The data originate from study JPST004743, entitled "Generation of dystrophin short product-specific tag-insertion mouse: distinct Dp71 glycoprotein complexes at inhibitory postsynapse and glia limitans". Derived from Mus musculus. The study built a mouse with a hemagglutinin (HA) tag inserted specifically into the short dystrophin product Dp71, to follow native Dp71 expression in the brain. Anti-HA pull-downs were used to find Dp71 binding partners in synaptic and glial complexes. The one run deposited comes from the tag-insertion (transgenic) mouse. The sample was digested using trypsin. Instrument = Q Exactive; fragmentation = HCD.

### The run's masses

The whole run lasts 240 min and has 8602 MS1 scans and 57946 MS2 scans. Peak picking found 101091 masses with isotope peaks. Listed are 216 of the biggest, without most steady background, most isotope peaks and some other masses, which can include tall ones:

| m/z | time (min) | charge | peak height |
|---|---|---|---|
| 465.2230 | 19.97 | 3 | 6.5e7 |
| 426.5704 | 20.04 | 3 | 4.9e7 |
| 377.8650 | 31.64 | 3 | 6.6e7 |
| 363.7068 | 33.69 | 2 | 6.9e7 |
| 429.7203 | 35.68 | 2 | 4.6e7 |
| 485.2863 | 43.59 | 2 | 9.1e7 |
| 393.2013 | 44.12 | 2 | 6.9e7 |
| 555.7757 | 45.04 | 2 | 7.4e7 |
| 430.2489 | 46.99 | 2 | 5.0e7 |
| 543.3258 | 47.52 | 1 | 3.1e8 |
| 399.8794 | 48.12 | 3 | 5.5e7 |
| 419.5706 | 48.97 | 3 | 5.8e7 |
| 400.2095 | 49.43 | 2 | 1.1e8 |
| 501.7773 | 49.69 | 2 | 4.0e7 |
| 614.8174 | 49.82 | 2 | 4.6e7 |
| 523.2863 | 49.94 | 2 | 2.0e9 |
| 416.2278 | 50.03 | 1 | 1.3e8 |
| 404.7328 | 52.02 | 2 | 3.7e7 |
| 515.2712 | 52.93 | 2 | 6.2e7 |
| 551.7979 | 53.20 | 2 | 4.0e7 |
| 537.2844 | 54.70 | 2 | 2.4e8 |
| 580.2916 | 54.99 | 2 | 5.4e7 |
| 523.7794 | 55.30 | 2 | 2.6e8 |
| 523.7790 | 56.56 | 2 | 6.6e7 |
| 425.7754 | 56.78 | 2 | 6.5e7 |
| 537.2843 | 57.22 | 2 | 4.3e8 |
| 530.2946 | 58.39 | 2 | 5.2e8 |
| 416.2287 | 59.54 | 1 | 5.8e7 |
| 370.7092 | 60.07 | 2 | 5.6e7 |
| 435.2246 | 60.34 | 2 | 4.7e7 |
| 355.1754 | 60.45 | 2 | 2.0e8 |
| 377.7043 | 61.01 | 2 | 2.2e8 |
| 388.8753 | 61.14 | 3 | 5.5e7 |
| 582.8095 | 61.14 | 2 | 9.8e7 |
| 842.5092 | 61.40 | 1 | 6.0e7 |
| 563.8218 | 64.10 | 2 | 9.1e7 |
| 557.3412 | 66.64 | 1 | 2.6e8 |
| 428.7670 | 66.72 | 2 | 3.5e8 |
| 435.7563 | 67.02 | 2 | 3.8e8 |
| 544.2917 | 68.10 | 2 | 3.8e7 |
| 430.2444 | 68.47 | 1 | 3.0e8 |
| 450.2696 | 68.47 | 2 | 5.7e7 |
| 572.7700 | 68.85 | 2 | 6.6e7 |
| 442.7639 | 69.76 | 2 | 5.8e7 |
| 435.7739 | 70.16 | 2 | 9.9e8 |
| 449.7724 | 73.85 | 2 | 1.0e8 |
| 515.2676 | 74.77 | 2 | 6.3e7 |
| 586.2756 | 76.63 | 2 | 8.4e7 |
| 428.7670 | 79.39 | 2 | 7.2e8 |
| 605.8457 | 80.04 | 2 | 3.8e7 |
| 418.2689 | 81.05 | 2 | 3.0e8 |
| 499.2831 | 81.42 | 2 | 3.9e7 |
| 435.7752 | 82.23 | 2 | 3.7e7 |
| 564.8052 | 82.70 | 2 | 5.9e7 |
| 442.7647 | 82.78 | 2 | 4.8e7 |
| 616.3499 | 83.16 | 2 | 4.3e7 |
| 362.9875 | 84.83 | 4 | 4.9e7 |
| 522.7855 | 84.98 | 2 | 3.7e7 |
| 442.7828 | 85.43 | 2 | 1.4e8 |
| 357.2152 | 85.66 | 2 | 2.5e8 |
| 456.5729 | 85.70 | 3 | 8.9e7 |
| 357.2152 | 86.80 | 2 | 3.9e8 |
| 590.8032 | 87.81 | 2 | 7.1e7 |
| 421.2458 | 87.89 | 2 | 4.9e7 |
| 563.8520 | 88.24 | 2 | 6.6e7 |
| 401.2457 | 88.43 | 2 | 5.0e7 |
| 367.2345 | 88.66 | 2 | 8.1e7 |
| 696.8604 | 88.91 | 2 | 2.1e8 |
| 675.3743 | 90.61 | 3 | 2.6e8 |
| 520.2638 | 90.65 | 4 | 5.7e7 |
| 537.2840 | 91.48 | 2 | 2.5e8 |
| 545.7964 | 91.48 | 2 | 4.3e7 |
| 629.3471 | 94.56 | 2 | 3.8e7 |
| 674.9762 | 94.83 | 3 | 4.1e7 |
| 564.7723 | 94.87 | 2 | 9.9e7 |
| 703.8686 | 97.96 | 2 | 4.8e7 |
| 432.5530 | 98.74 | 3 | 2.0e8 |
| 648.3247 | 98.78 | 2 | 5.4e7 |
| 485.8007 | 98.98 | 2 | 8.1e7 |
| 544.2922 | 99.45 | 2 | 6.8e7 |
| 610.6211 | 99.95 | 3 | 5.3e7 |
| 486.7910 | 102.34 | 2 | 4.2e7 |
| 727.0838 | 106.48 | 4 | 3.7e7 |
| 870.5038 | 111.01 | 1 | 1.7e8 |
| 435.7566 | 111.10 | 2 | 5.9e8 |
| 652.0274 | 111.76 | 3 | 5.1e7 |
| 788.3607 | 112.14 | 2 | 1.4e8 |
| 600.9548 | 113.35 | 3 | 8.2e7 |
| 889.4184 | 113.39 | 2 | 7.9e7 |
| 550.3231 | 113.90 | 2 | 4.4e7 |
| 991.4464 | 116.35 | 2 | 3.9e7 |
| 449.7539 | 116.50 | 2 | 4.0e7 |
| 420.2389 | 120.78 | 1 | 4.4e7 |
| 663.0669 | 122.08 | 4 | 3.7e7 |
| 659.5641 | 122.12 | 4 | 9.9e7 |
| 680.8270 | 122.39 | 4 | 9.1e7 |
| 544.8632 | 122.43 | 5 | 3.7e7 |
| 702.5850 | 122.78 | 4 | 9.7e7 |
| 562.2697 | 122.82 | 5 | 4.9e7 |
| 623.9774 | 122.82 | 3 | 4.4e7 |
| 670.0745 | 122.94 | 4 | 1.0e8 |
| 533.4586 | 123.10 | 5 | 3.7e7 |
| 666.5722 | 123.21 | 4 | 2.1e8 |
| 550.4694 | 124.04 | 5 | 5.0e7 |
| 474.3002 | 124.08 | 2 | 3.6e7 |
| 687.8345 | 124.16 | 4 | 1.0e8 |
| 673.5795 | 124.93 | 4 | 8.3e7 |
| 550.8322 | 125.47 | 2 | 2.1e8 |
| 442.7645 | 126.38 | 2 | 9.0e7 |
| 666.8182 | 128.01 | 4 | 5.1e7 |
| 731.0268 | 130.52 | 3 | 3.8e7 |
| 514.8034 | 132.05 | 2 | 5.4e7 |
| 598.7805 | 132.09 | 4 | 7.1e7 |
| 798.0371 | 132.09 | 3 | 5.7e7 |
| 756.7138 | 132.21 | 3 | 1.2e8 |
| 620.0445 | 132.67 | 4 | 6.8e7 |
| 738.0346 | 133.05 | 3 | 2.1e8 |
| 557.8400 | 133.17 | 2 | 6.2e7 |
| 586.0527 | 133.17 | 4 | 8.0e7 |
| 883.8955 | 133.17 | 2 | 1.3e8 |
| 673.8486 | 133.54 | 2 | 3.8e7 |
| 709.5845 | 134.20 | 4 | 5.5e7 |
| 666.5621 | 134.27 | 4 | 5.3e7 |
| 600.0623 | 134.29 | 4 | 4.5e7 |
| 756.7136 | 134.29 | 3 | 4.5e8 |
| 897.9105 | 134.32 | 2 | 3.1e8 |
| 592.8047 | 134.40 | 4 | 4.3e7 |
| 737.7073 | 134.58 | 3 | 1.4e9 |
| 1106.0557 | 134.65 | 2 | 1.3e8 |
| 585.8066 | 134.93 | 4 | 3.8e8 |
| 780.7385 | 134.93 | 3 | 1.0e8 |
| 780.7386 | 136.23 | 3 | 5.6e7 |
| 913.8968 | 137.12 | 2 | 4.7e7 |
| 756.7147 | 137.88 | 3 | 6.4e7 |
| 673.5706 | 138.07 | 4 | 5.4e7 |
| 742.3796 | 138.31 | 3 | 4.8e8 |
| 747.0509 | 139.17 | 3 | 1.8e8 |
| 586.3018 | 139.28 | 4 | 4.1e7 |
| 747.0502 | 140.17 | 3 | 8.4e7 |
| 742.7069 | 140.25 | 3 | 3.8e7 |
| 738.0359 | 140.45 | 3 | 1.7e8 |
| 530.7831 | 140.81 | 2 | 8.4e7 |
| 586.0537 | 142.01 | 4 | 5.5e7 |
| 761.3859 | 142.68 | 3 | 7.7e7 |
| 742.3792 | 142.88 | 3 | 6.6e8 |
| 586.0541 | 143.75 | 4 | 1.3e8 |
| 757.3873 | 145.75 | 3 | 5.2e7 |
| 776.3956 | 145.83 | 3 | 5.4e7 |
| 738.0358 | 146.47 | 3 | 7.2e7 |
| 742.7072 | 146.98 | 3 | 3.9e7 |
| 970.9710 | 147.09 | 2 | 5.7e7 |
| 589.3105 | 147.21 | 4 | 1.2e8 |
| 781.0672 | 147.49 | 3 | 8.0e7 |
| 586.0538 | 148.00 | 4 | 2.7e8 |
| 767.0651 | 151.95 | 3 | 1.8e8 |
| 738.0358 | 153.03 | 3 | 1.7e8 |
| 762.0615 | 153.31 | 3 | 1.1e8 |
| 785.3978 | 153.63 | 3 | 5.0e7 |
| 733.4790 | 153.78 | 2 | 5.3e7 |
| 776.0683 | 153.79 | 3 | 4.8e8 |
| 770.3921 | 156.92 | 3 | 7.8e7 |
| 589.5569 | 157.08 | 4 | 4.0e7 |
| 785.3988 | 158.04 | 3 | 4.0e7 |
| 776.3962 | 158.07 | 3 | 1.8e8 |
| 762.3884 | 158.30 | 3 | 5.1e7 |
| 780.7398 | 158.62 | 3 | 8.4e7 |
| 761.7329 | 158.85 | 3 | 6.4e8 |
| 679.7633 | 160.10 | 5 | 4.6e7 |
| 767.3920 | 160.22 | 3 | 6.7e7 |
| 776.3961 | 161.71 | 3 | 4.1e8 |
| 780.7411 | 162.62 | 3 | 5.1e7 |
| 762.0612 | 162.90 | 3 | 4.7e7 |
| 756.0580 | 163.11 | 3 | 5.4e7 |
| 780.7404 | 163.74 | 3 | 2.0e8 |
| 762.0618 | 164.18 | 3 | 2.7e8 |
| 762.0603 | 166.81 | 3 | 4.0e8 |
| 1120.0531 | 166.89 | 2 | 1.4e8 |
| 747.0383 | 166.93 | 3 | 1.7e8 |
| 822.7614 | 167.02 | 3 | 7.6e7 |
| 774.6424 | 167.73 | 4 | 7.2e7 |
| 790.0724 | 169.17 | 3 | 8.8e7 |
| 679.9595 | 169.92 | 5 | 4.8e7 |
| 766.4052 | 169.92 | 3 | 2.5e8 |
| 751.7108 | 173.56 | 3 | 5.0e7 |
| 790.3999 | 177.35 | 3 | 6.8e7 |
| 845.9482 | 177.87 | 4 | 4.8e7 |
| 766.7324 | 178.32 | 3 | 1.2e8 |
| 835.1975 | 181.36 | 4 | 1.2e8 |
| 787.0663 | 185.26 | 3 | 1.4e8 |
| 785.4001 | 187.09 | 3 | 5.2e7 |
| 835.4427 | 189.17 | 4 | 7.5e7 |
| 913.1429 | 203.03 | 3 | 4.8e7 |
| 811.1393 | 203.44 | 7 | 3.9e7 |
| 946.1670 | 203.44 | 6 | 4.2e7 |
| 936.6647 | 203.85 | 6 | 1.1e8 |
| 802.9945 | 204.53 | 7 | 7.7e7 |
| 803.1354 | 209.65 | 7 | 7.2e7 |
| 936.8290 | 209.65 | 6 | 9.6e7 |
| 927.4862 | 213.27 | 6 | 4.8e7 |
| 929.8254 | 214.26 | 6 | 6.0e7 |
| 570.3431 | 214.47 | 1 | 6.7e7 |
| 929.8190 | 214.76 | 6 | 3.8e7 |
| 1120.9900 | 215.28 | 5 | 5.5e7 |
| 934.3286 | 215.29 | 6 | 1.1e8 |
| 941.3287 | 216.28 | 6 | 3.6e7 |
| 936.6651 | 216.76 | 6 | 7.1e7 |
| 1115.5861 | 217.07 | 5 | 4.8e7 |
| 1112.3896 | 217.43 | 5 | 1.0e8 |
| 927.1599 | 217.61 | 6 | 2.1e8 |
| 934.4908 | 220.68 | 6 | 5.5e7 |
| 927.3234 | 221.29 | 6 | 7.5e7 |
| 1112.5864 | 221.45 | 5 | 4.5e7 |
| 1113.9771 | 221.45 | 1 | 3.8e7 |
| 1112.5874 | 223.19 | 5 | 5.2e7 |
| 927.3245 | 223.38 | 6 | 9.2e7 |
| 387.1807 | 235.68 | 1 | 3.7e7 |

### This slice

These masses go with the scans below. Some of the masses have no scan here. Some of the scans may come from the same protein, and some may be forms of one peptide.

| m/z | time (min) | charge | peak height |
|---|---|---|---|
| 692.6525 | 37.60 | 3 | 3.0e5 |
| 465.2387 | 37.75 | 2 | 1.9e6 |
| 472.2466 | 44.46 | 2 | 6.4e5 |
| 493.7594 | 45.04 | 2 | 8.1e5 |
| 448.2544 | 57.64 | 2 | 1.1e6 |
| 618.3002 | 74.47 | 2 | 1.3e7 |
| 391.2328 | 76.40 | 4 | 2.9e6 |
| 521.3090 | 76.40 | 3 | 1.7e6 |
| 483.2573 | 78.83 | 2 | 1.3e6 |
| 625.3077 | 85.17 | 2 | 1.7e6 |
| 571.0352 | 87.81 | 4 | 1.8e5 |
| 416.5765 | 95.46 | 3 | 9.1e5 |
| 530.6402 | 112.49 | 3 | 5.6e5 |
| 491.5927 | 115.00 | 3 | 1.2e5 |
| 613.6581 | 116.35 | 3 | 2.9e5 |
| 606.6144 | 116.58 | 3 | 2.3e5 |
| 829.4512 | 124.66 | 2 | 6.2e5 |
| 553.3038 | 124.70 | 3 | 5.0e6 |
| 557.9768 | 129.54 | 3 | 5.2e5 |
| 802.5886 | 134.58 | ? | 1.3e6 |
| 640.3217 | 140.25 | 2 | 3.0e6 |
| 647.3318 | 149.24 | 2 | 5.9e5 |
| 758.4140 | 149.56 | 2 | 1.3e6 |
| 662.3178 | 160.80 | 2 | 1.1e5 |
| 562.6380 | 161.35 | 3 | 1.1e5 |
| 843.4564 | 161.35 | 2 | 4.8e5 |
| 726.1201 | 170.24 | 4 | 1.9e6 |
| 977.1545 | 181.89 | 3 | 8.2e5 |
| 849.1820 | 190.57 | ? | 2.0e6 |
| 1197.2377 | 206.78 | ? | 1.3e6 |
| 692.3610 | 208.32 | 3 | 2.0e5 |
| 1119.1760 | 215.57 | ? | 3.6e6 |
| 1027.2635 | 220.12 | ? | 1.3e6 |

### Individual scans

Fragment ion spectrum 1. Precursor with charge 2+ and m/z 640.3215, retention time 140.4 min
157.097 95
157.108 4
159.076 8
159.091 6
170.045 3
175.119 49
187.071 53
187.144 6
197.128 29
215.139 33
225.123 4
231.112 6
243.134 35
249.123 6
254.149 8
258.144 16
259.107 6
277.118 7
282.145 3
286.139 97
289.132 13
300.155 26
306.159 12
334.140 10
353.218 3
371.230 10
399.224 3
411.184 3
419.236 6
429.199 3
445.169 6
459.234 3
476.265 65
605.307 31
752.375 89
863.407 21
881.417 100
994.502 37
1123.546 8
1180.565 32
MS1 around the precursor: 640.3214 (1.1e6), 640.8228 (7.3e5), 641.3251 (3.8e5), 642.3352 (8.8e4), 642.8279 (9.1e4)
Possible peptides:
#1 VGEIEFEGLMR	almost certain, 99%
Fragment assignments: {"175.119": "y1", "306.159": "y2", "476.265": "y4", "605.307": "y5", "752.375": "y6", "881.417": "y7", "994.502": "y8", "1123.546": "y9", "1180.565": "y10", "157.097": "b2", "286.139": "b3", "399.224": "b4", "157.108": "y1-H2O", "289.132": "y2-NH3", "459.234": "y4-NH3", "863.407": "y7-H2O", "258.144": "a3", "371.230": "a4", "159.076": "internal-GE-CO", "187.071": "internal-GE", "215.139": "internal-EI-CO", "225.123": "internal-EI-H2O", "243.134": "internal-EI", "249.123": "internal-EF-CO", "259.107": "internal-EF-H2O", "277.118": "internal-EF", "282.145": "internal-GEI-H2O", "300.155": "internal-GEI", "334.140": "internal-FEG", "429.199": "internal-GEIE"}

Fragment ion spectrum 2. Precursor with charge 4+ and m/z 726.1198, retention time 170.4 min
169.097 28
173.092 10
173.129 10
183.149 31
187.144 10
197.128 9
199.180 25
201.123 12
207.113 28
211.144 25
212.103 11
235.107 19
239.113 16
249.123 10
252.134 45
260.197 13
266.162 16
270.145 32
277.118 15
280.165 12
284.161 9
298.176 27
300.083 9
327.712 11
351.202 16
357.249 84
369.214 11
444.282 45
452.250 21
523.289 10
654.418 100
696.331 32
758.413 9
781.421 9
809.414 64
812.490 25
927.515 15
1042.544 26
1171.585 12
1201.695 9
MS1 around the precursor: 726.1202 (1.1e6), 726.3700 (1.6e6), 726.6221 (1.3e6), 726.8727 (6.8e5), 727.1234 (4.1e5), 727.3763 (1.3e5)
Possible peptides:
#1 HKSDVEIPATVTAFSFEDDSAPLSPLK	highly likely, 90%
Fragment assignments: {"260.197": "y2", "357.249": "y3", "444.282": "y4", "654.418": "y6", "327.712": "y6^2", "812.490": "y8", "927.515": "y9", "1042.544": "y10", "1171.585": "y11", "266.162": "b2", "696.331": "b6", "809.414": "b7", "781.421": "a7", "169.097": "internal-PA", "173.092": "internal-AT", "173.129": "internal-TV-CO", "183.149": "internal-IP-CO", "201.123": "internal-TV", "207.113": "internal-FS-CO", "211.144": "internal-IP", "235.107": "internal-FS", "249.123": "internal-FE-CO", "252.134": "internal-PAT-H2O", "270.145": "internal-PAT", "277.118": "internal-FE", "280.165": "internal-PLS-H2O", "298.176": "internal-PLS", "369.214": "internal-PATV"}

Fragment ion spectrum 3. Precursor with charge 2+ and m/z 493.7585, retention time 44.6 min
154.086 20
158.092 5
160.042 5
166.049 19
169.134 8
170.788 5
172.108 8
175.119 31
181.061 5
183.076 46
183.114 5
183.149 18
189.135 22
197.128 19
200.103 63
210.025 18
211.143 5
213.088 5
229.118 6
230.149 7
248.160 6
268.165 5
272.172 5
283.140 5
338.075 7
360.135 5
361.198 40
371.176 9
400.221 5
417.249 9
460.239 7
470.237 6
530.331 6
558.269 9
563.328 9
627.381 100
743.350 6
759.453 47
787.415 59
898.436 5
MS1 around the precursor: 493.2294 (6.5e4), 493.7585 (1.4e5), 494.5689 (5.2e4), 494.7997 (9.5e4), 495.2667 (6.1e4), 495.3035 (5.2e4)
Possible peptides:
#1 AQC(cam)PIVE(me)R	about even, 60%
#2 AQC(cam)PIVER(me)	less likely, 30%
The doubt is over which residue is modified.
Fragment assignments, taking the likeliest candidate: {"175.119": "y1", "417.249": "y3", "530.331": "y4", "627.381": "y5", "787.415": "y6", "200.103": "b2", "360.135": "b3", "158.092": "y1-NH3", "400.221": "y3-NH3", "898.436": "y7-NH3", "183.076": "b2-NH3", "172.108": "a2", "183.149": "internal-PI-CO", "211.143": "internal-PI", "371.176": "internal-C(cam)PI"}

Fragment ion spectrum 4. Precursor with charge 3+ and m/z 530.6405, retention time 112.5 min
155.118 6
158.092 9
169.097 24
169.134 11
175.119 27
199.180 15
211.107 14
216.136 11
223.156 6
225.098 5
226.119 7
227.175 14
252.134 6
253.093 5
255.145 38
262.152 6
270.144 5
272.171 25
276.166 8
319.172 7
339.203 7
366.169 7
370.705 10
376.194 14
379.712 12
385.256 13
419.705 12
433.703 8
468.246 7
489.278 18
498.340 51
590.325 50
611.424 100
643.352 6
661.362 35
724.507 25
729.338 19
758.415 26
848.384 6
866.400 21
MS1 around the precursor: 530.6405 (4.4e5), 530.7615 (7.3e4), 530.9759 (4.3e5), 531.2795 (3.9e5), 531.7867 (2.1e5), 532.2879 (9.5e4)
Possible peptides:
#1 (fo)-ISKEQDHIIIIPR	highly likely, 85%
#2 other	less likely, 15%
Fragment assignments: {"175.119": "y1", "272.171": "y2", "385.256": "y3", "498.340": "y4", "611.424": "y5", "724.507": "y6", "729.338": "b6", "866.400": "b7", "433.703": "b7^2", "158.092": "y1-NH3", "255.145": "y2-NH3", "211.107": "b2-H2O", "339.203": "b3-H2O", "468.246": "b4-H2O", "848.384": "b7-H2O", "199.180": "internal-II-CO", "216.136": "internal-SK", "225.098": "internal-DH-CO", "227.175": "internal-II", "253.093": "internal-DH"}

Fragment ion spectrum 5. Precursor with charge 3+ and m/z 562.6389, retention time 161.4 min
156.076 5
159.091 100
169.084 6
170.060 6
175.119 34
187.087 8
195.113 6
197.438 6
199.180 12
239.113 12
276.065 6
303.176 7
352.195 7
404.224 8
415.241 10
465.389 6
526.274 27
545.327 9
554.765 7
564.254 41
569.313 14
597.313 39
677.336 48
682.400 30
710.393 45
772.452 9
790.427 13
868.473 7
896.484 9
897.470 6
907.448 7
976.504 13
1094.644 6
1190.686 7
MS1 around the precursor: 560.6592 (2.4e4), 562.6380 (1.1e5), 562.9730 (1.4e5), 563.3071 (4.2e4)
Possible peptides:
#1 (fo)-RVNQAIWLLC(cam)TGAR	highly likely, 85%
#2 other	less likely, 15%
Fragment assignments: {"175.119": "y1", "303.176": "y3", "404.224": "y4", "564.254": "y5", "677.336": "y6", "790.427": "y7", "976.504": "y8", "526.274": "b4", "597.313": "b5", "710.393": "b6", "896.484": "b7", "569.313": "a5", "682.400": "a6", "159.091": "immonium W"}

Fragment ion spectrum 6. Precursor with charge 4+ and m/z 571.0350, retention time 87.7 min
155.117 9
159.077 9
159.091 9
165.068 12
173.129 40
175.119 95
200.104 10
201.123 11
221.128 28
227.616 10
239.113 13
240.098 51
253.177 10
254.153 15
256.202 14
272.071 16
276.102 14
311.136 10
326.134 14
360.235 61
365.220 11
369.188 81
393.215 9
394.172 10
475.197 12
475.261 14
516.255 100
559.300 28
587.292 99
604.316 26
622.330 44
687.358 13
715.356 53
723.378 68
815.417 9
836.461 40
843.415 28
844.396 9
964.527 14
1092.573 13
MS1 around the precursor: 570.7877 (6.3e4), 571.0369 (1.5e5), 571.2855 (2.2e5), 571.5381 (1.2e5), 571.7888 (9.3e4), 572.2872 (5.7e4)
Possible peptides:
#1 RPDFAQQQAM(ox)QQLTFDGKR	almost certain, 99%
Fragment assignments: {"175.119": "y1", "360.235": "y3", "475.261": "y4", "159.091": "y4^3", "622.330": "y5", "723.378": "y6", "836.461": "y7", "964.527": "y8", "1092.573": "y9", "369.188": "b3", "516.255": "b4", "587.292": "b5", "715.356": "b6", "843.415": "b7", "604.316": "y5-H2O", "559.300": "a5", "687.358": "a6", "815.417": "a7", "200.104": "internal-AQ", "276.102": "internal-M(ox)Q", "475.197": "internal-QQAM(ox)"}

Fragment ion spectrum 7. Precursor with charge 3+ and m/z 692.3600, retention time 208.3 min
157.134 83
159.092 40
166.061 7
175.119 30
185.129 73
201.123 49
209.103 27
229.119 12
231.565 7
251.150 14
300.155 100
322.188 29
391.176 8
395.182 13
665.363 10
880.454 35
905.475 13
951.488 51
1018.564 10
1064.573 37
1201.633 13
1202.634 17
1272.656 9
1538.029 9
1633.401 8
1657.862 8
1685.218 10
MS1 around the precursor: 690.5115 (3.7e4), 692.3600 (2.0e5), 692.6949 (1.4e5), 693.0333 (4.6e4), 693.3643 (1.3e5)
Possible peptides:
#1 LADLFGWAHLANTYIS(fo)VR	highly likely, 85%
#2 other	less likely, 15%
Fragment assignments: {"175.119": "y1", "665.363": "y5", "880.454": "y7", "951.488": "y8", "1064.573": "y9", "1201.633": "y10", "185.129": "b2", "300.155": "b3", "157.134": "a2", "201.123": "internal-DL-CO", "209.103": "internal-AH", "229.119": "internal-DL", "251.150": "internal-HL", "322.188": "internal-AHL", "391.176": "internal-FGW", "395.182": "internal-WAH", "159.092": "immonium W", "1202.634": "y10+i"}

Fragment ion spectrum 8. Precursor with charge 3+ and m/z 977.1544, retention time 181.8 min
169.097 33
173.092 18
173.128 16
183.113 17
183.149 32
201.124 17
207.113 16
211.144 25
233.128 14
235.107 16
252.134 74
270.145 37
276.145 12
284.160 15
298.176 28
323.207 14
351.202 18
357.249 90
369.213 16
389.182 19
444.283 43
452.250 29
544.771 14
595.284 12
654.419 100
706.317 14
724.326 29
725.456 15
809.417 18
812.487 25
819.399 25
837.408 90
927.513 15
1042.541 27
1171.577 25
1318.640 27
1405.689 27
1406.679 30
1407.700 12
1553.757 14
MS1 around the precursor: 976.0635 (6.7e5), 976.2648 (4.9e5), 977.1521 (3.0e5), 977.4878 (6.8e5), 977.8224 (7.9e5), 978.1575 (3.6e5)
Compared with scan 2, this peptide measures about 27.99 Da heavier. The peaks in common include scan 2's y3, y4, y6, y8, y9, y10 and y11. Shifted by that mass: that scan's b6 to 724.326, b7 to 837.408.
Possible peptides:
#1 (fo)-HKSDVEIPATVTAFSFEDDSAPLSPLK	more likely than not, 75%
#2 HKS(fo)DVEIPATVTAFSFEDDSAPLSPLK	less likely, 5%
#3 other	less likely, 20%
The doubt is over which residue is modified.
Fragment assignments, taking the likeliest candidate: {"357.249": "y3", "444.283": "y4", "654.419": "y6", "725.456": "y7", "812.487": "y8", "927.513": "y9", "1042.541": "y10", "1171.577": "y11", "1405.689": "y13", "595.284": "b5", "724.326": "b6", "837.408": "b7", "276.145": "b2-H2O", "706.317": "b6-H2O", "819.399": "b7-H2O", "544.771": "b10-H2O^2", "809.417": "a7", "169.097": "internal-PA", "173.092": "internal-AT", "173.128": "internal-TV-CO", "183.113": "internal-TV-H2O", "183.149": "internal-IP-CO", "201.124": "internal-TV", "207.113": "internal-FS-CO", "211.144": "internal-IP", "235.107": "internal-FS", "252.134": "internal-PAT-H2O", "270.145": "internal-PAT", "298.176": "internal-PLS", "369.213": "internal-PATV"}

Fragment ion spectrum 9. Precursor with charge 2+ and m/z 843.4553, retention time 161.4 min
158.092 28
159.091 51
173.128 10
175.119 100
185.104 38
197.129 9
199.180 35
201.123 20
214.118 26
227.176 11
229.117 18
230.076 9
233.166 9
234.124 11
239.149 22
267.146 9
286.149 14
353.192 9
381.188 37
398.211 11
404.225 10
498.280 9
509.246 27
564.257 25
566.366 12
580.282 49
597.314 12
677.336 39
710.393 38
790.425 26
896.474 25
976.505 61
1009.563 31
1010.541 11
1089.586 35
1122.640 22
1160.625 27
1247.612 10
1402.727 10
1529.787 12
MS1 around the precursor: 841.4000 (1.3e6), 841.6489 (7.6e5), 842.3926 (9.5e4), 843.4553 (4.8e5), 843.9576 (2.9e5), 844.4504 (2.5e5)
The same neutral mass as scan 5, in a different charge state and at about the same time. Recurring here: scan 5's b6, b7, y1, y4, y5, y6, y7 and y8.
Possible peptides:
#1 (fo)-RVNQAIWLLC(cam)TGAR	highly likely, 90%
Fragment assignments: {"175.119": "y1", "404.225": "y4", "564.257": "y5", "677.336": "y6", "790.425": "y7", "976.505": "y8", "1089.586": "y9", "1160.625": "y10", "1402.727": "y12", "185.104": "b1", "398.211": "b3", "597.314": "b5", "710.393": "b6", "896.474": "b7", "1009.563": "b8", "1122.640": "b9", "158.092": "y1-NH3", "286.149": "y3-NH3", "267.146": "b2-NH3", "381.188": "b3-NH3", "509.246": "b4-NH3", "580.282": "b5-NH3", "199.180": "internal-LL-CO", "214.118": "internal-VN", "227.176": "internal-LL", "159.091": "immonium W"}

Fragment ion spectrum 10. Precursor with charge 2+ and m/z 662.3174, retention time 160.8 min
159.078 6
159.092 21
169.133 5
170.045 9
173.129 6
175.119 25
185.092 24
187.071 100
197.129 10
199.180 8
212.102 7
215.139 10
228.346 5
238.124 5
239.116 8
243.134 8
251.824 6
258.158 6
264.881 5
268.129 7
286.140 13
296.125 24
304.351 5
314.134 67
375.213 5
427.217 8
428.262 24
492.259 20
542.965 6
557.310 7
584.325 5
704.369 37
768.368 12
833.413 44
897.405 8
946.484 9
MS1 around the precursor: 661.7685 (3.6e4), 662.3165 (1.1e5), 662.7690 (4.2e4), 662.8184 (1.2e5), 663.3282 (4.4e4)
Possible peptides:
#1 (fo)-VGEIEFEGLM(ox)R	more likely than not, 80%
#2 other	less likely, 20%
Fragment assignments: {"175.119": "y1", "492.259": "y4", "768.368": "y6", "897.405": "y7", "185.092": "b2", "314.134": "b3", "427.217": "b4", "258.158": "y2-CH4SO", "428.262": "y4-CH4SO", "704.369": "y6-CH4SO", "833.413": "y7-CH4SO", "296.125": "b3-H2O", "286.140": "a3"}

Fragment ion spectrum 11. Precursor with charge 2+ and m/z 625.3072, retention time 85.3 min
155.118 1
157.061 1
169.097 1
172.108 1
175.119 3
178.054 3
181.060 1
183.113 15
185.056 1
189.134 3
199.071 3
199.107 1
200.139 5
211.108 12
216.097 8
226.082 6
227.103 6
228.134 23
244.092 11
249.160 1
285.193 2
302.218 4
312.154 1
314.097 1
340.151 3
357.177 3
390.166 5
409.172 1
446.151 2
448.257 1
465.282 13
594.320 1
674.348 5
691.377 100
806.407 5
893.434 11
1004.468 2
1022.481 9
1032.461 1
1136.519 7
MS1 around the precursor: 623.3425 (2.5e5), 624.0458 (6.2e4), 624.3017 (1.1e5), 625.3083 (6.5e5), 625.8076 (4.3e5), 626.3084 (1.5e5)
Possible peptides:
#1 INESDPEYLR(me)	highly likely, 90%
Fragment assignments: {"189.134": "y1", "302.218": "y2", "465.282": "y3", "594.320": "y4", "691.377": "y5", "806.407": "y6", "893.434": "y7", "1022.481": "y8", "1136.519": "y9", "228.134": "b2", "357.177": "b3", "172.108": "y1-NH3", "285.193": "y2-NH3", "448.257": "y3-NH3", "674.348": "y5-NH3", "1004.468": "y8-H2O", "211.108": "b2-NH3", "340.151": "b3-NH3", "200.139": "a2", "199.107": "internal-PE-CO", "216.097": "internal-NE-CO", "226.082": "internal-NE-H2O", "227.103": "internal-PE", "244.092": "internal-NE", "390.166": "internal-PEY", "446.151": "internal-NESD"}

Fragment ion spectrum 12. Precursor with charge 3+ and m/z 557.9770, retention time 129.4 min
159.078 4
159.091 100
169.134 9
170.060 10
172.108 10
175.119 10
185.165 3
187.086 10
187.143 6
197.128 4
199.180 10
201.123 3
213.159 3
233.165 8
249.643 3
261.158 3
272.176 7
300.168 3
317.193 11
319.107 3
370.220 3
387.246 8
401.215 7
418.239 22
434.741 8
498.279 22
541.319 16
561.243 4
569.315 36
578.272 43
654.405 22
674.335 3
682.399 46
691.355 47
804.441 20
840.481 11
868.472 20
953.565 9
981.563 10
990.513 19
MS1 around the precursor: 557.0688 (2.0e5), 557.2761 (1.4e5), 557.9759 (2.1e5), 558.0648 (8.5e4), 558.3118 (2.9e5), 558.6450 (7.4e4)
Possible peptides:
#1 RVNQAIWLLC(cam)TGAR(me)	more likely than not, 80%
#2 other	less likely, 20%
Fragment assignments: {"317.193": "y3", "418.239": "y4", "578.272": "y5", "691.355": "y6", "804.441": "y7", "990.513": "y8", "370.220": "b3", "498.279": "b4", "249.643": "b4^2", "569.315": "b5", "682.399": "b6", "868.472": "b7", "434.741": "b7^2", "981.563": "b8", "172.108": "y1-NH3", "300.168": "y3-NH3", "401.215": "y4-NH3", "561.243": "y5-NH3", "674.335": "y6-NH3", "541.319": "a5", "654.405": "a6", "840.481": "a7", "953.565": "a8", "159.078": "internal-TG", "319.107": "internal-C(cam)TG", "159.091": "immonium W"}

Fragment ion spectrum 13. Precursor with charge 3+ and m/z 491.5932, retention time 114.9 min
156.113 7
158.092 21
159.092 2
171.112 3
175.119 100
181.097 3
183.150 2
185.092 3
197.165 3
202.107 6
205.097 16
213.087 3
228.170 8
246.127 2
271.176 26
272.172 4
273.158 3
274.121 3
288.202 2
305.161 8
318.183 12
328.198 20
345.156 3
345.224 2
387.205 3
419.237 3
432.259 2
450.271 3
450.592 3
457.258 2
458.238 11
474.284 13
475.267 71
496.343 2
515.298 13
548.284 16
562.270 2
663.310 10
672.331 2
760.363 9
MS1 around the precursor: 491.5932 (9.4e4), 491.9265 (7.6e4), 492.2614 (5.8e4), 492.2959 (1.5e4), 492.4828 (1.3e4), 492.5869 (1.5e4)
Possible peptides:
#1 KC(cam)LLPTPDEFPR	almost certain, 98%
Fragment assignments: {"175.119": "y1", "272.172": "y2", "419.237": "y3", "548.284": "y4", "663.310": "y5", "760.363": "y6", "515.298": "b4", "158.092": "y1-NH3", "185.092": "internal-PD-CO", "213.087": "internal-PD", "246.127": "internal-C(cam)L-CO", "274.121": "internal-C(cam)L", "387.205": "internal-C(cam)LL"}

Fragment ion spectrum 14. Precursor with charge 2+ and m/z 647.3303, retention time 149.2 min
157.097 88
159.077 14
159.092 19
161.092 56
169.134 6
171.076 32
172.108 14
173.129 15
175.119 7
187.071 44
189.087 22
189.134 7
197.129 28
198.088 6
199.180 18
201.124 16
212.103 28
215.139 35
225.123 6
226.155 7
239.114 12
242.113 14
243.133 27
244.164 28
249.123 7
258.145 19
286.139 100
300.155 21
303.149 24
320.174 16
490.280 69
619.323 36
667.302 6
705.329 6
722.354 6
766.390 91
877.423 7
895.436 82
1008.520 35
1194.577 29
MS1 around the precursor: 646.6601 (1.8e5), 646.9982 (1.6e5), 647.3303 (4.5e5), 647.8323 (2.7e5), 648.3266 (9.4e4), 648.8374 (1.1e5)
Compared with scan 1, this peptide measures about 14.02 Da heavier. Shared peaks include that scan's b2 and b3. Shifted by that mass: scan 1's y1 to 189.134, y2 to 320.174, y4 to 490.280, y5 to 619.323, y6 to 766.390.
Possible peptides:
#1 VGEIEFEGLMR(me)	highly likely, 90%
Fragment assignments: {"189.134": "y1", "320.174": "y2", "490.280": "y4", "619.323": "y5", "766.390": "y6", "895.436": "y7", "1008.520": "y8", "1194.577": "y10", "157.097": "b2", "286.139": "b3", "172.108": "y1-NH3", "303.149": "y2-NH3", "877.423": "y7-H2O", "258.145": "a3", "159.077": "internal-GE-CO", "187.071": "internal-GE", "215.139": "internal-EI-CO", "225.123": "internal-EI-H2O", "243.133": "internal-EI", "300.155": "internal-GEI"}

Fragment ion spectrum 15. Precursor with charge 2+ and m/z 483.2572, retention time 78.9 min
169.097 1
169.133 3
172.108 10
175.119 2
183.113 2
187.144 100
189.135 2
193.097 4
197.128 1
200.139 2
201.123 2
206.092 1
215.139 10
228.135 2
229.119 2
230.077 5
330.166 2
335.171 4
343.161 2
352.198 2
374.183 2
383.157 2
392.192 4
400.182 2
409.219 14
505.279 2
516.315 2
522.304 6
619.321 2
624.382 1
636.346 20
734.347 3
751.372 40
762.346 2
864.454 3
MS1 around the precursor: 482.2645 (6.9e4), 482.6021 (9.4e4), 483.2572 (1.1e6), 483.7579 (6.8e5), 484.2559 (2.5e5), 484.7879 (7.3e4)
Possible peptides:
#1 TLDNLGYR(me)	highly likely, 90%
Fragment assignments: {"189.135": "y1", "352.198": "y2", "409.219": "y3", "522.304": "y4", "636.346": "y5", "751.372": "y6", "864.454": "y7", "215.139": "b2", "330.166": "b3", "172.108": "y1-NH3", "335.171": "y2-NH3", "392.192": "y3-NH3", "505.279": "y4-NH3", "619.321": "y5-NH3", "734.347": "y6-NH3", "197.128": "b2-H2O", "187.144": "a2", "200.139": "internal-NL-CO", "201.123": "internal-LD-CO", "228.135": "internal-NL", "229.119": "internal-LD", "230.077": "internal-DN", "343.161": "internal-LDN", "400.182": "internal-DNLG"}

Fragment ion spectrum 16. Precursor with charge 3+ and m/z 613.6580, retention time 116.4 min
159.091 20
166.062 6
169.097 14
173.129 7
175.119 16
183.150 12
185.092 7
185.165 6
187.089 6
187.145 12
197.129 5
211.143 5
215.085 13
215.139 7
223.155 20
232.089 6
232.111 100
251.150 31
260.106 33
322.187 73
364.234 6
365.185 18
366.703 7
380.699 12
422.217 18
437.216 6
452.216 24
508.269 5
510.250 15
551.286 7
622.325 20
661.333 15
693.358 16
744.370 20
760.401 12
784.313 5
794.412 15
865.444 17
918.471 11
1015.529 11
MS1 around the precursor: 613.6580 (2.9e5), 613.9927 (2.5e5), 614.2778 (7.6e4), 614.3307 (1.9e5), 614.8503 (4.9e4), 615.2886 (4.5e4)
Possible peptides:
#1 C(cam)VIHIHTLATAAVSSMK	almost certain, 99%
Fragment assignments: {"365.185": "y3", "452.216": "y4", "551.286": "y5", "622.325": "y6", "693.358": "y7", "794.412": "y8", "865.444": "y9", "260.106": "b2", "510.250": "b4", "760.401": "b6", "380.699": "b6^2", "422.217": "b7-H2O^2", "232.111": "a2", "187.145": "internal-TL-CO", "197.129": "internal-TL-H2O", "215.139": "internal-TL", "223.155": "internal-IH-CO", "251.150": "internal-IH", "364.234": "internal-IHI"}

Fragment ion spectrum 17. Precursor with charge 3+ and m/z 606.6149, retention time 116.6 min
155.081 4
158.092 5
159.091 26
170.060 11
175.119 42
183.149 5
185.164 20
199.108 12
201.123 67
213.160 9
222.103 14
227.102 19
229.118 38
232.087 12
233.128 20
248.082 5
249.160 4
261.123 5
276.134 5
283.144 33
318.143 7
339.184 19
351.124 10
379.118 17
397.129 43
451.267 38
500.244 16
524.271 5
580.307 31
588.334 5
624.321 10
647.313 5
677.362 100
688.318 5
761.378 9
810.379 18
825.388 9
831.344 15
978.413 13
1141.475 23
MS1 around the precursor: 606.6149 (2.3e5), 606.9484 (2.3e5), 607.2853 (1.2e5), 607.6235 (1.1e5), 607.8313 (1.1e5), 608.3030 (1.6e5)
Possible peptides:
#1 YFDRIN(deam)ESDPEYLR	more likely than not, 80%
#2 other	less likely, 20%
Fragment assignments: {"175.119": "y1", "451.267": "y3", "580.307": "y4", "677.362": "y5", "339.184": "y5^2", "810.379": "b6", "1141.475": "b9", "158.092": "y1-NH3", "283.144": "a2", "199.108": "internal-PE-CO", "201.123": "internal-IN(deam)-CO", "227.102": "internal-PE", "229.118": "internal-IN(deam)", "500.244": "internal-DRIN(deam)"}

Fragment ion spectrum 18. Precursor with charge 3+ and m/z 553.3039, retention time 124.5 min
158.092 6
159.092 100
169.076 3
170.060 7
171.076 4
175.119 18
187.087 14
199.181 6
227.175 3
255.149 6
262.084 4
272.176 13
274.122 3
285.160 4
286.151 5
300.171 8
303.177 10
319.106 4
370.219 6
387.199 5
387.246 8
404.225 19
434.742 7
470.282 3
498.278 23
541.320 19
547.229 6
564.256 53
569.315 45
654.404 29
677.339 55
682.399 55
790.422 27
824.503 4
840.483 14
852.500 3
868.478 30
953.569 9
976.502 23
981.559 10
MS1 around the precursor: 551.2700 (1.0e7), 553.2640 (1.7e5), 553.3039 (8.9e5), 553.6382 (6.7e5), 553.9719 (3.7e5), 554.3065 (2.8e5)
Compared with scan 5, this peptide measures about 28.01 Da lighter. Recurring here: scan 5's y1, y3, y4, y5, y6, y7 and y8. Moved by the same mass: scan 5's b4 to 498.278, b5 to 569.315, b6 to 682.399, b7 to 868.478.
Possible peptides:
#1 RVNQAIWLLC(cam)TGAR	almost certain, 99%
Fragment assignments: {"175.119": "y1", "303.177": "y3", "404.225": "y4", "564.256": "y5", "677.339": "y6", "790.422": "y7", "976.502": "y8", "370.219": "b3", "498.278": "b4", "569.315": "b5", "285.160": "b5^2", "682.399": "b6", "868.478": "b7", "434.742": "b7^2", "981.559": "b8", "158.092": "y1-NH3", "286.151": "y3-NH3", "387.199": "y4-NH3", "547.229": "y5-NH3", "274.122": "y5-NH3^2", "470.282": "a4", "541.320": "a5", "654.404": "a6", "840.483": "a7", "953.569": "a8", "199.181": "internal-LL-CO", "227.175": "internal-LL", "262.084": "internal-C(cam)T", "272.176": "internal-IW-CO", "300.171": "internal-IW", "319.106": "internal-C(cam)TG", "159.092": "immonium W"}

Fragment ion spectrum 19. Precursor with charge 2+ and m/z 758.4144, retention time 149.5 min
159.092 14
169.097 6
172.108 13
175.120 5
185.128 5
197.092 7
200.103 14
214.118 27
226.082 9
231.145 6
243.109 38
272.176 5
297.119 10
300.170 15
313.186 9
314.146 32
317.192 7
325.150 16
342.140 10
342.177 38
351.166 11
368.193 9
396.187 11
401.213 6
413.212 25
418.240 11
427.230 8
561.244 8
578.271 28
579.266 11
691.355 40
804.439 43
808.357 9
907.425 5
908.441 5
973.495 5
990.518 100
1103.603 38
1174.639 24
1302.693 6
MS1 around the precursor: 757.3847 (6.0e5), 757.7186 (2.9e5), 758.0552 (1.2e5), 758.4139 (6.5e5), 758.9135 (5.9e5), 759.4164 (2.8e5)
Possible peptides:
#1 VNQAIWLLC(cam)TGAR(me)	more likely than not, 70%
#2 other	less likely, 30%
Fragment assignments: {"317.192": "y3", "418.240": "y4", "578.271": "y5", "691.355": "y6", "804.439": "y7", "990.518": "y8", "1103.603": "y9", "1174.639": "y10", "1302.693": "y11", "214.118": "b2", "342.177": "b3", "413.212": "b4", "172.108": "y1-NH3", "300.170": "y3-NH3", "401.213": "y4-NH3", "561.244": "y5-NH3", "973.495": "y8-NH3", "197.092": "b2-NH3", "325.150": "b3-NH3", "396.187": "b4-NH3", "185.128": "internal-AI", "200.103": "internal-QA", "243.109": "internal-NQ", "313.186": "internal-QAI", "314.146": "internal-NQA", "427.230": "internal-NQAI", "159.092": "immonium W"}

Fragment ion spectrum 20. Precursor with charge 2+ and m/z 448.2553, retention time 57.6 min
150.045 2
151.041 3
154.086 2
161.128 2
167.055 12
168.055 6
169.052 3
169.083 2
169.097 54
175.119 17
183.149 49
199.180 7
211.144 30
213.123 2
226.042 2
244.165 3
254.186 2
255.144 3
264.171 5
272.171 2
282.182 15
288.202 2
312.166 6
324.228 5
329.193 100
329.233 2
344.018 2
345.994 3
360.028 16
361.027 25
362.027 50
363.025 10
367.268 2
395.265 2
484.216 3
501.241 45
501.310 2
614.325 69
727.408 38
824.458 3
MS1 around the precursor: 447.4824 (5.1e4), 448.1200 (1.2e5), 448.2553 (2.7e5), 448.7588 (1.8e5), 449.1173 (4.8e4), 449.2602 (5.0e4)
Possible peptides:
#1 APLLGDGPR	almost certain, 99%
Fragment assignments: {"175.119": "y1", "272.171": "y2", "329.193": "y3", "501.241": "y5", "614.325": "y6", "727.408": "y7", "824.458": "y8", "169.097": "b2", "282.182": "b3", "395.265": "b4", "255.144": "y2-NH3", "312.166": "y3-NH3", "484.216": "y5-NH3", "264.171": "b3-H2O", "254.186": "a3", "367.268": "a4", "183.149": "internal-PL-CO", "211.144": "internal-PL", "324.228": "internal-PLL"}

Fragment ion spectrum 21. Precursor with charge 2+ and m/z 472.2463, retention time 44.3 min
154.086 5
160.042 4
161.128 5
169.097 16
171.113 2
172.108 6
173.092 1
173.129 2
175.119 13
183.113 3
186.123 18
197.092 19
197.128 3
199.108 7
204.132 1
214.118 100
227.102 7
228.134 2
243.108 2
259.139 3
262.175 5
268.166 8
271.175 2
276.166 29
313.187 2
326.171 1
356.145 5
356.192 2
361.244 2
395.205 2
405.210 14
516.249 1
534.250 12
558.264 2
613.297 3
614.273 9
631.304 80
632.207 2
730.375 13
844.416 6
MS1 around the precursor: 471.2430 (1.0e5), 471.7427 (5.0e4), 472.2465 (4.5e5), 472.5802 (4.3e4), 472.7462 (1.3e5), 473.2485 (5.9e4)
Possible peptides:
#1 VNVPEESR(me)	more likely than not, 80%
#2 other	less likely, 20%
Fragment assignments: {"276.166": "y2", "405.210": "y3", "534.250": "y4", "631.304": "y5", "730.375": "y6", "844.416": "y7", "214.118": "b2", "313.187": "b3", "172.108": "y1-NH3", "259.139": "y2-NH3", "613.297": "y5-H2O", "614.273": "y5-NH3", "197.092": "b2-NH3", "186.123": "a2", "197.128": "internal-VP", "199.108": "internal-PE-CO", "227.102": "internal-PE", "326.171": "internal-VPE", "356.145": "internal-PEE"}

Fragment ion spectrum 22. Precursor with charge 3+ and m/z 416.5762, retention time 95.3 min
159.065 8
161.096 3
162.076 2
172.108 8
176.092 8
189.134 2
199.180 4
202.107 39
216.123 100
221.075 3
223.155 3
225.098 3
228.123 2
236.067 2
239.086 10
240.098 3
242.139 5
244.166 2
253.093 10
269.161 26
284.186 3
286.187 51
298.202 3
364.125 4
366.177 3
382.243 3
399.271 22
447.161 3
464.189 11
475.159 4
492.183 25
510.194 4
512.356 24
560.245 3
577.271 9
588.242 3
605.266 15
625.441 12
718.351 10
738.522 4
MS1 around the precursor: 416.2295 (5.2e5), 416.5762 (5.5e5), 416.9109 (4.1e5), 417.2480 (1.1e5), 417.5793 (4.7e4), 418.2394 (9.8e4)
Possible peptides:
#1 EQDHIIIIPR(me)	highly likely, 90%
Fragment assignments: {"189.134": "y1", "286.187": "y2", "399.271": "y3", "512.356": "y4", "625.441": "y5", "738.522": "y6", "510.194": "b4", "172.108": "y1-NH3", "269.161": "y2-NH3", "382.243": "y3-NH3", "240.098": "b2-H2O", "492.183": "b4-H2O", "605.266": "b5-H2O", "718.351": "b6-H2O", "225.098": "internal-DH-CO", "253.093": "internal-DH", "366.177": "internal-DHI"}

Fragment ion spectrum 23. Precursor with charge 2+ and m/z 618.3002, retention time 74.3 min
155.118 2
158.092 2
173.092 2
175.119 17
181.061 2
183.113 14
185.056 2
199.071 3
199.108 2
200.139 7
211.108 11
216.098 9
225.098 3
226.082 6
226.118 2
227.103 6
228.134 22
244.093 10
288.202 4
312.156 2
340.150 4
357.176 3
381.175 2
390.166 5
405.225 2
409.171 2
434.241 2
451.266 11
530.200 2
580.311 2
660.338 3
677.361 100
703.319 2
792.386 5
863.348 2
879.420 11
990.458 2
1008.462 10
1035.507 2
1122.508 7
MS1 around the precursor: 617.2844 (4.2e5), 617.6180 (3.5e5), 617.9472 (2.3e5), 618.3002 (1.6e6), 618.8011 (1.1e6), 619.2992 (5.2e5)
Against scan 11, this peptide measures about 14.01 Da lighter. The peaks in common include that scan's b2 and b3. Shifted by that mass: scan 11's y1 to 175.119, y2 to 288.202, y3 to 451.266, y4 to 580.311, y5 to 677.361.
Possible peptides:
#1 INESDPEYLR	almost certain, 99%
Fragment assignments: {"175.119": "y1", "288.202": "y2", "451.266": "y3", "580.311": "y4", "677.361": "y5", "792.386": "y6", "879.420": "y7", "1008.462": "y8", "1122.508": "y9", "228.134": "b2", "357.176": "b3", "158.092": "y1-NH3", "434.241": "y3-NH3", "660.338": "y5-NH3", "990.458": "y8-H2O", "211.108": "b2-NH3", "340.150": "b3-NH3", "200.139": "a2", "199.108": "internal-PE-CO", "216.098": "internal-NE-CO", "226.082": "internal-NE-H2O", "227.103": "internal-PE", "244.093": "internal-NE", "390.166": "internal-PEY"}

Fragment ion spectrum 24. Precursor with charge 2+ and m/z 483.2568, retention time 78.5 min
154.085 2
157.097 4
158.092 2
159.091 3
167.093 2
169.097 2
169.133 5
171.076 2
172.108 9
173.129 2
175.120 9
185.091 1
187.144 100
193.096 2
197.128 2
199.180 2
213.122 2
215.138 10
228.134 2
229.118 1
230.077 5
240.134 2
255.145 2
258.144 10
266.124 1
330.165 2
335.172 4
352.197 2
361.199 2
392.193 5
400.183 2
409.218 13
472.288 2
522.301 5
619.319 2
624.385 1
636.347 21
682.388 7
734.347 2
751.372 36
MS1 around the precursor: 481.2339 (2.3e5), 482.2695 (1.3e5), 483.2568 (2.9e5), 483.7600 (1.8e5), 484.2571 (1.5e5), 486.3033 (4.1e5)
Same precursor as scan 15 and at about the same time. Recurring here: that scan's b2, b3, y2, y3, y4, y5 and y6.
Possible peptides:
#1 TLDNLGYR(me)	more likely than not, 70%
#2 other	less likely, 30%
Fragment assignments: {"352.197": "y2", "409.218": "y3", "522.301": "y4", "636.347": "y5", "751.372": "y6", "215.138": "b2", "330.165": "b3", "172.108": "y1-NH3", "335.172": "y2-NH3", "392.193": "y3-NH3", "619.319": "y5-NH3", "734.347": "y6-NH3", "197.128": "b2-H2O", "187.144": "a2", "228.134": "internal-NL", "229.118": "internal-LD", "230.077": "internal-DN", "400.183": "internal-DNLG"}

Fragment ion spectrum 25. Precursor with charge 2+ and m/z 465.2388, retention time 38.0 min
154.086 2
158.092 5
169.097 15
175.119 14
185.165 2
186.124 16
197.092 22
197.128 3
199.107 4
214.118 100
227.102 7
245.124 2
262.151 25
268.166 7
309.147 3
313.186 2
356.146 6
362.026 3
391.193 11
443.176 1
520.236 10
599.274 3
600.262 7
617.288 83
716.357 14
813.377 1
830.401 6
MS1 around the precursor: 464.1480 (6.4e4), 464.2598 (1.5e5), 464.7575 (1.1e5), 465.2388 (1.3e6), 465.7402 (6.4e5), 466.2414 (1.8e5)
Possible peptides:
#1 VNVPEESR	almost certain, 99%
Fragment assignments: {"175.119": "y1", "262.151": "y2", "391.193": "y3", "520.236": "y4", "617.288": "y5", "309.147": "y5^2", "716.357": "y6", "830.401": "y7", "214.118": "b2", "313.186": "b3", "158.092": "y1-NH3", "245.124": "y2-NH3", "599.274": "y5-H2O", "600.262": "y5-NH3", "813.377": "y7-NH3", "197.092": "b2-NH3", "186.124": "a2", "197.128": "internal-VP", "199.107": "internal-PE-CO", "227.102": "internal-PE", "356.146": "internal-PEE", "443.176": "internal-PEES"}

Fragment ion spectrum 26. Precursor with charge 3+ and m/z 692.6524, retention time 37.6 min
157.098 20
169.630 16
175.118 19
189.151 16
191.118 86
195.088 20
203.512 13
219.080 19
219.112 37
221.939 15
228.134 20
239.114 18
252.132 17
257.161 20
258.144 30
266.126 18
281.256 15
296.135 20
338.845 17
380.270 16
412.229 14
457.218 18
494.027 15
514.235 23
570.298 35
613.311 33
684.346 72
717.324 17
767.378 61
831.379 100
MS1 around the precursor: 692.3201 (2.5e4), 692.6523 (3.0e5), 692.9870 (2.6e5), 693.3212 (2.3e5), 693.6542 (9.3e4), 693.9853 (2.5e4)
Possible peptides:
#1 AFTHGVAM(ox)SGGGGVNM(ox)ASHQK	highly likely, 90%
Fragment assignments: {"412.229": "y3", "570.298": "y5", "219.112": "b2", "457.218": "b4", "514.235": "b5", "613.311": "b6", "684.346": "b7", "831.379": "b8", "257.161": "y2-H2O", "258.144": "y2-NH3", "767.378": "y7-CH4SO", "191.118": "a2", "157.098": "internal-GV", "195.088": "internal-HG", "219.080": "internal-AM(ox)", "228.134": "internal-GVA", "239.114": "internal-TH", "266.126": "internal-HQ", "296.135": "internal-THG"}

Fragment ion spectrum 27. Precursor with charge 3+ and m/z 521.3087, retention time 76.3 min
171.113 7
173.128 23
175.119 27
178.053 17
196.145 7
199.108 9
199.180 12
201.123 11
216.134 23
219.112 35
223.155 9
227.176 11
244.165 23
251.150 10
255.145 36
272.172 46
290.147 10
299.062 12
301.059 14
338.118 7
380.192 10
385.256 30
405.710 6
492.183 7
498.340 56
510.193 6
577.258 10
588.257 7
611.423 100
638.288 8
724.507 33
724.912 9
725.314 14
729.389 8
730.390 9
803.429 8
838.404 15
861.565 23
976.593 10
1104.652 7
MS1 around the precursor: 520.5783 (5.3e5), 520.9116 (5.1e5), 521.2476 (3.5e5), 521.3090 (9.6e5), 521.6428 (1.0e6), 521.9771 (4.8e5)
Compared with scan 4, the neutral mass is about 28.00 Da lighter. The peaks in common include scan 4's y1, y2, y3, y4, y5 and y6. Moved by the same mass: scan 4's b7 to 838.404.
Possible peptides:
#1 ISKEQDHIIIIPR	almost certain, 99%
Fragment assignments: {"175.119": "y1", "272.172": "y2", "385.256": "y3", "498.340": "y4", "611.423": "y5", "724.507": "y6", "861.565": "y7", "976.593": "y8", "1104.652": "y9", "724.912": "y12^2", "201.123": "b2", "838.404": "b7", "255.145": "y2-NH3", "173.128": "a2", "199.180": "internal-II-CO", "216.134": "internal-SK", "223.155": "internal-HI-CO", "227.176": "internal-II", "251.150": "internal-HI", "510.193": "internal-EQDH"}

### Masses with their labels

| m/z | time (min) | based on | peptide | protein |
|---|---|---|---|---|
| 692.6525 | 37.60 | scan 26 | AFTHGVAM(ox)SGGGGVNM(ox)ASHQK | Add3 |
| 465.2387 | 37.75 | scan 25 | VNVPEESR | Add3 |
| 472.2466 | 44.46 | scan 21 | VNVPEESR(me) (uncertain) | Add3, if the peptide is right |
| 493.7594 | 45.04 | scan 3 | AQC(cam)PIVE(me)R (site uncertain) | Rps5 |
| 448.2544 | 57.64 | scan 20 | APLLGDGPR | Wdr33 |
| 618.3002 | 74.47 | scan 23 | INESDPEYLR | Add3 |
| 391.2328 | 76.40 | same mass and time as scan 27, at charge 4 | ISKEQDHIIIIPR | Add3 |
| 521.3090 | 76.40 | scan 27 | ISKEQDHIIIIPR | Add3 |
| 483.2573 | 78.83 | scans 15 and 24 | TLDNLGYR(me) | Add3 |
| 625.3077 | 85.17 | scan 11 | INESDPEYLR(me) | Add3 |
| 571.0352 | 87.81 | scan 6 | RPDFAQQQAM(ox)QQLTFDGKR | Wdr33 |
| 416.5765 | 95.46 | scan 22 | EQDHIIIIPR(me) | Add3 |
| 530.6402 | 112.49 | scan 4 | (fo)-ISKEQDHIIIIPR | Add3 |
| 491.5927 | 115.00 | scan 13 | KC(cam)LLPTPDEFPR | Wdr33 |
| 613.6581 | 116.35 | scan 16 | C(cam)VIHIHTLATAAVSSMK | Add3 |
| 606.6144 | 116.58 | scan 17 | YFDRIN(deam)ESDPEYLR (uncertain) | Add3, if the peptide is right |
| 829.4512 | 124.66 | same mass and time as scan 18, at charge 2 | RVNQAIWLLC(cam)TGAR | Rps5 |
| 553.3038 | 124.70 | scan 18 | RVNQAIWLLC(cam)TGAR | Rps5 |
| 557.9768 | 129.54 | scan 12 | RVNQAIWLLC(cam)TGAR(me) (uncertain) | Rps5, if the peptide is right |
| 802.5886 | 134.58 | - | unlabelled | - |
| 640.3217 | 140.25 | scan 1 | VGEIEFEGLMR | Add3 |
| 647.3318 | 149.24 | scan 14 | VGEIEFEGLMR(me) | Add3 |
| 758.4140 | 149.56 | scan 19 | VNQAIWLLC(cam)TGAR(me) (uncertain) | Rps5, if the peptide is right |
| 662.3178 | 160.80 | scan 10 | (fo)-VGEIEFEGLM(ox)R (uncertain) | Add3, if the peptide is right |
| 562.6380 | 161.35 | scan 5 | (fo)-RVNQAIWLLC(cam)TGAR | Rps5 |
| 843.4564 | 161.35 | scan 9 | (fo)-RVNQAIWLLC(cam)TGAR | Rps5 |
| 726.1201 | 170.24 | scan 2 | HKSDVEIPATVTAFSFEDDSAPLSPLK | Add3 |
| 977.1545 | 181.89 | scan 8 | (fo)-HKSDVEIPATVTAFSFEDDSAPLSPLK (site uncertain) | Add3 |
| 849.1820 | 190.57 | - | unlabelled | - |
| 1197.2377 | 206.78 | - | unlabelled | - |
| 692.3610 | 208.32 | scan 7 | LADLFGWAHLANTYIS(fo)VR | Add3 |
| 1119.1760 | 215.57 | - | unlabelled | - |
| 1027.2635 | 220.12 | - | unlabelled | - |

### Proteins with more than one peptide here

- Scans 1, 2, 4, 7, 8, 11, 14, 15, 16, 22, 23, 25, 26 and 27: 10 peptides of Gamma-adducin (Add3, Q9QYB5). These scans cover residues 28-37, 147-177, 228-244, 343-363, 366-384, 400-426 and 449-456 of its 706 residues. Scans 10, 17, 21 and 24 may belong here too.
- Scans 3, 5, 9 and 18: 2 peptides of Small ribosomal subunit protein uS7 (Rps5, P97461). These scans cover residues 64-71 and 146-159 of its 204 residues. Scans 12 and 19 may belong here too.
- Scans 6, 13 and 20: 3 peptides of pre-mRNA 3' end processing protein WDR33 (Wdr33, Q8K4P0). These scans cover residues 29-47, 901-909 and 1155-1166 of its 1330 residues.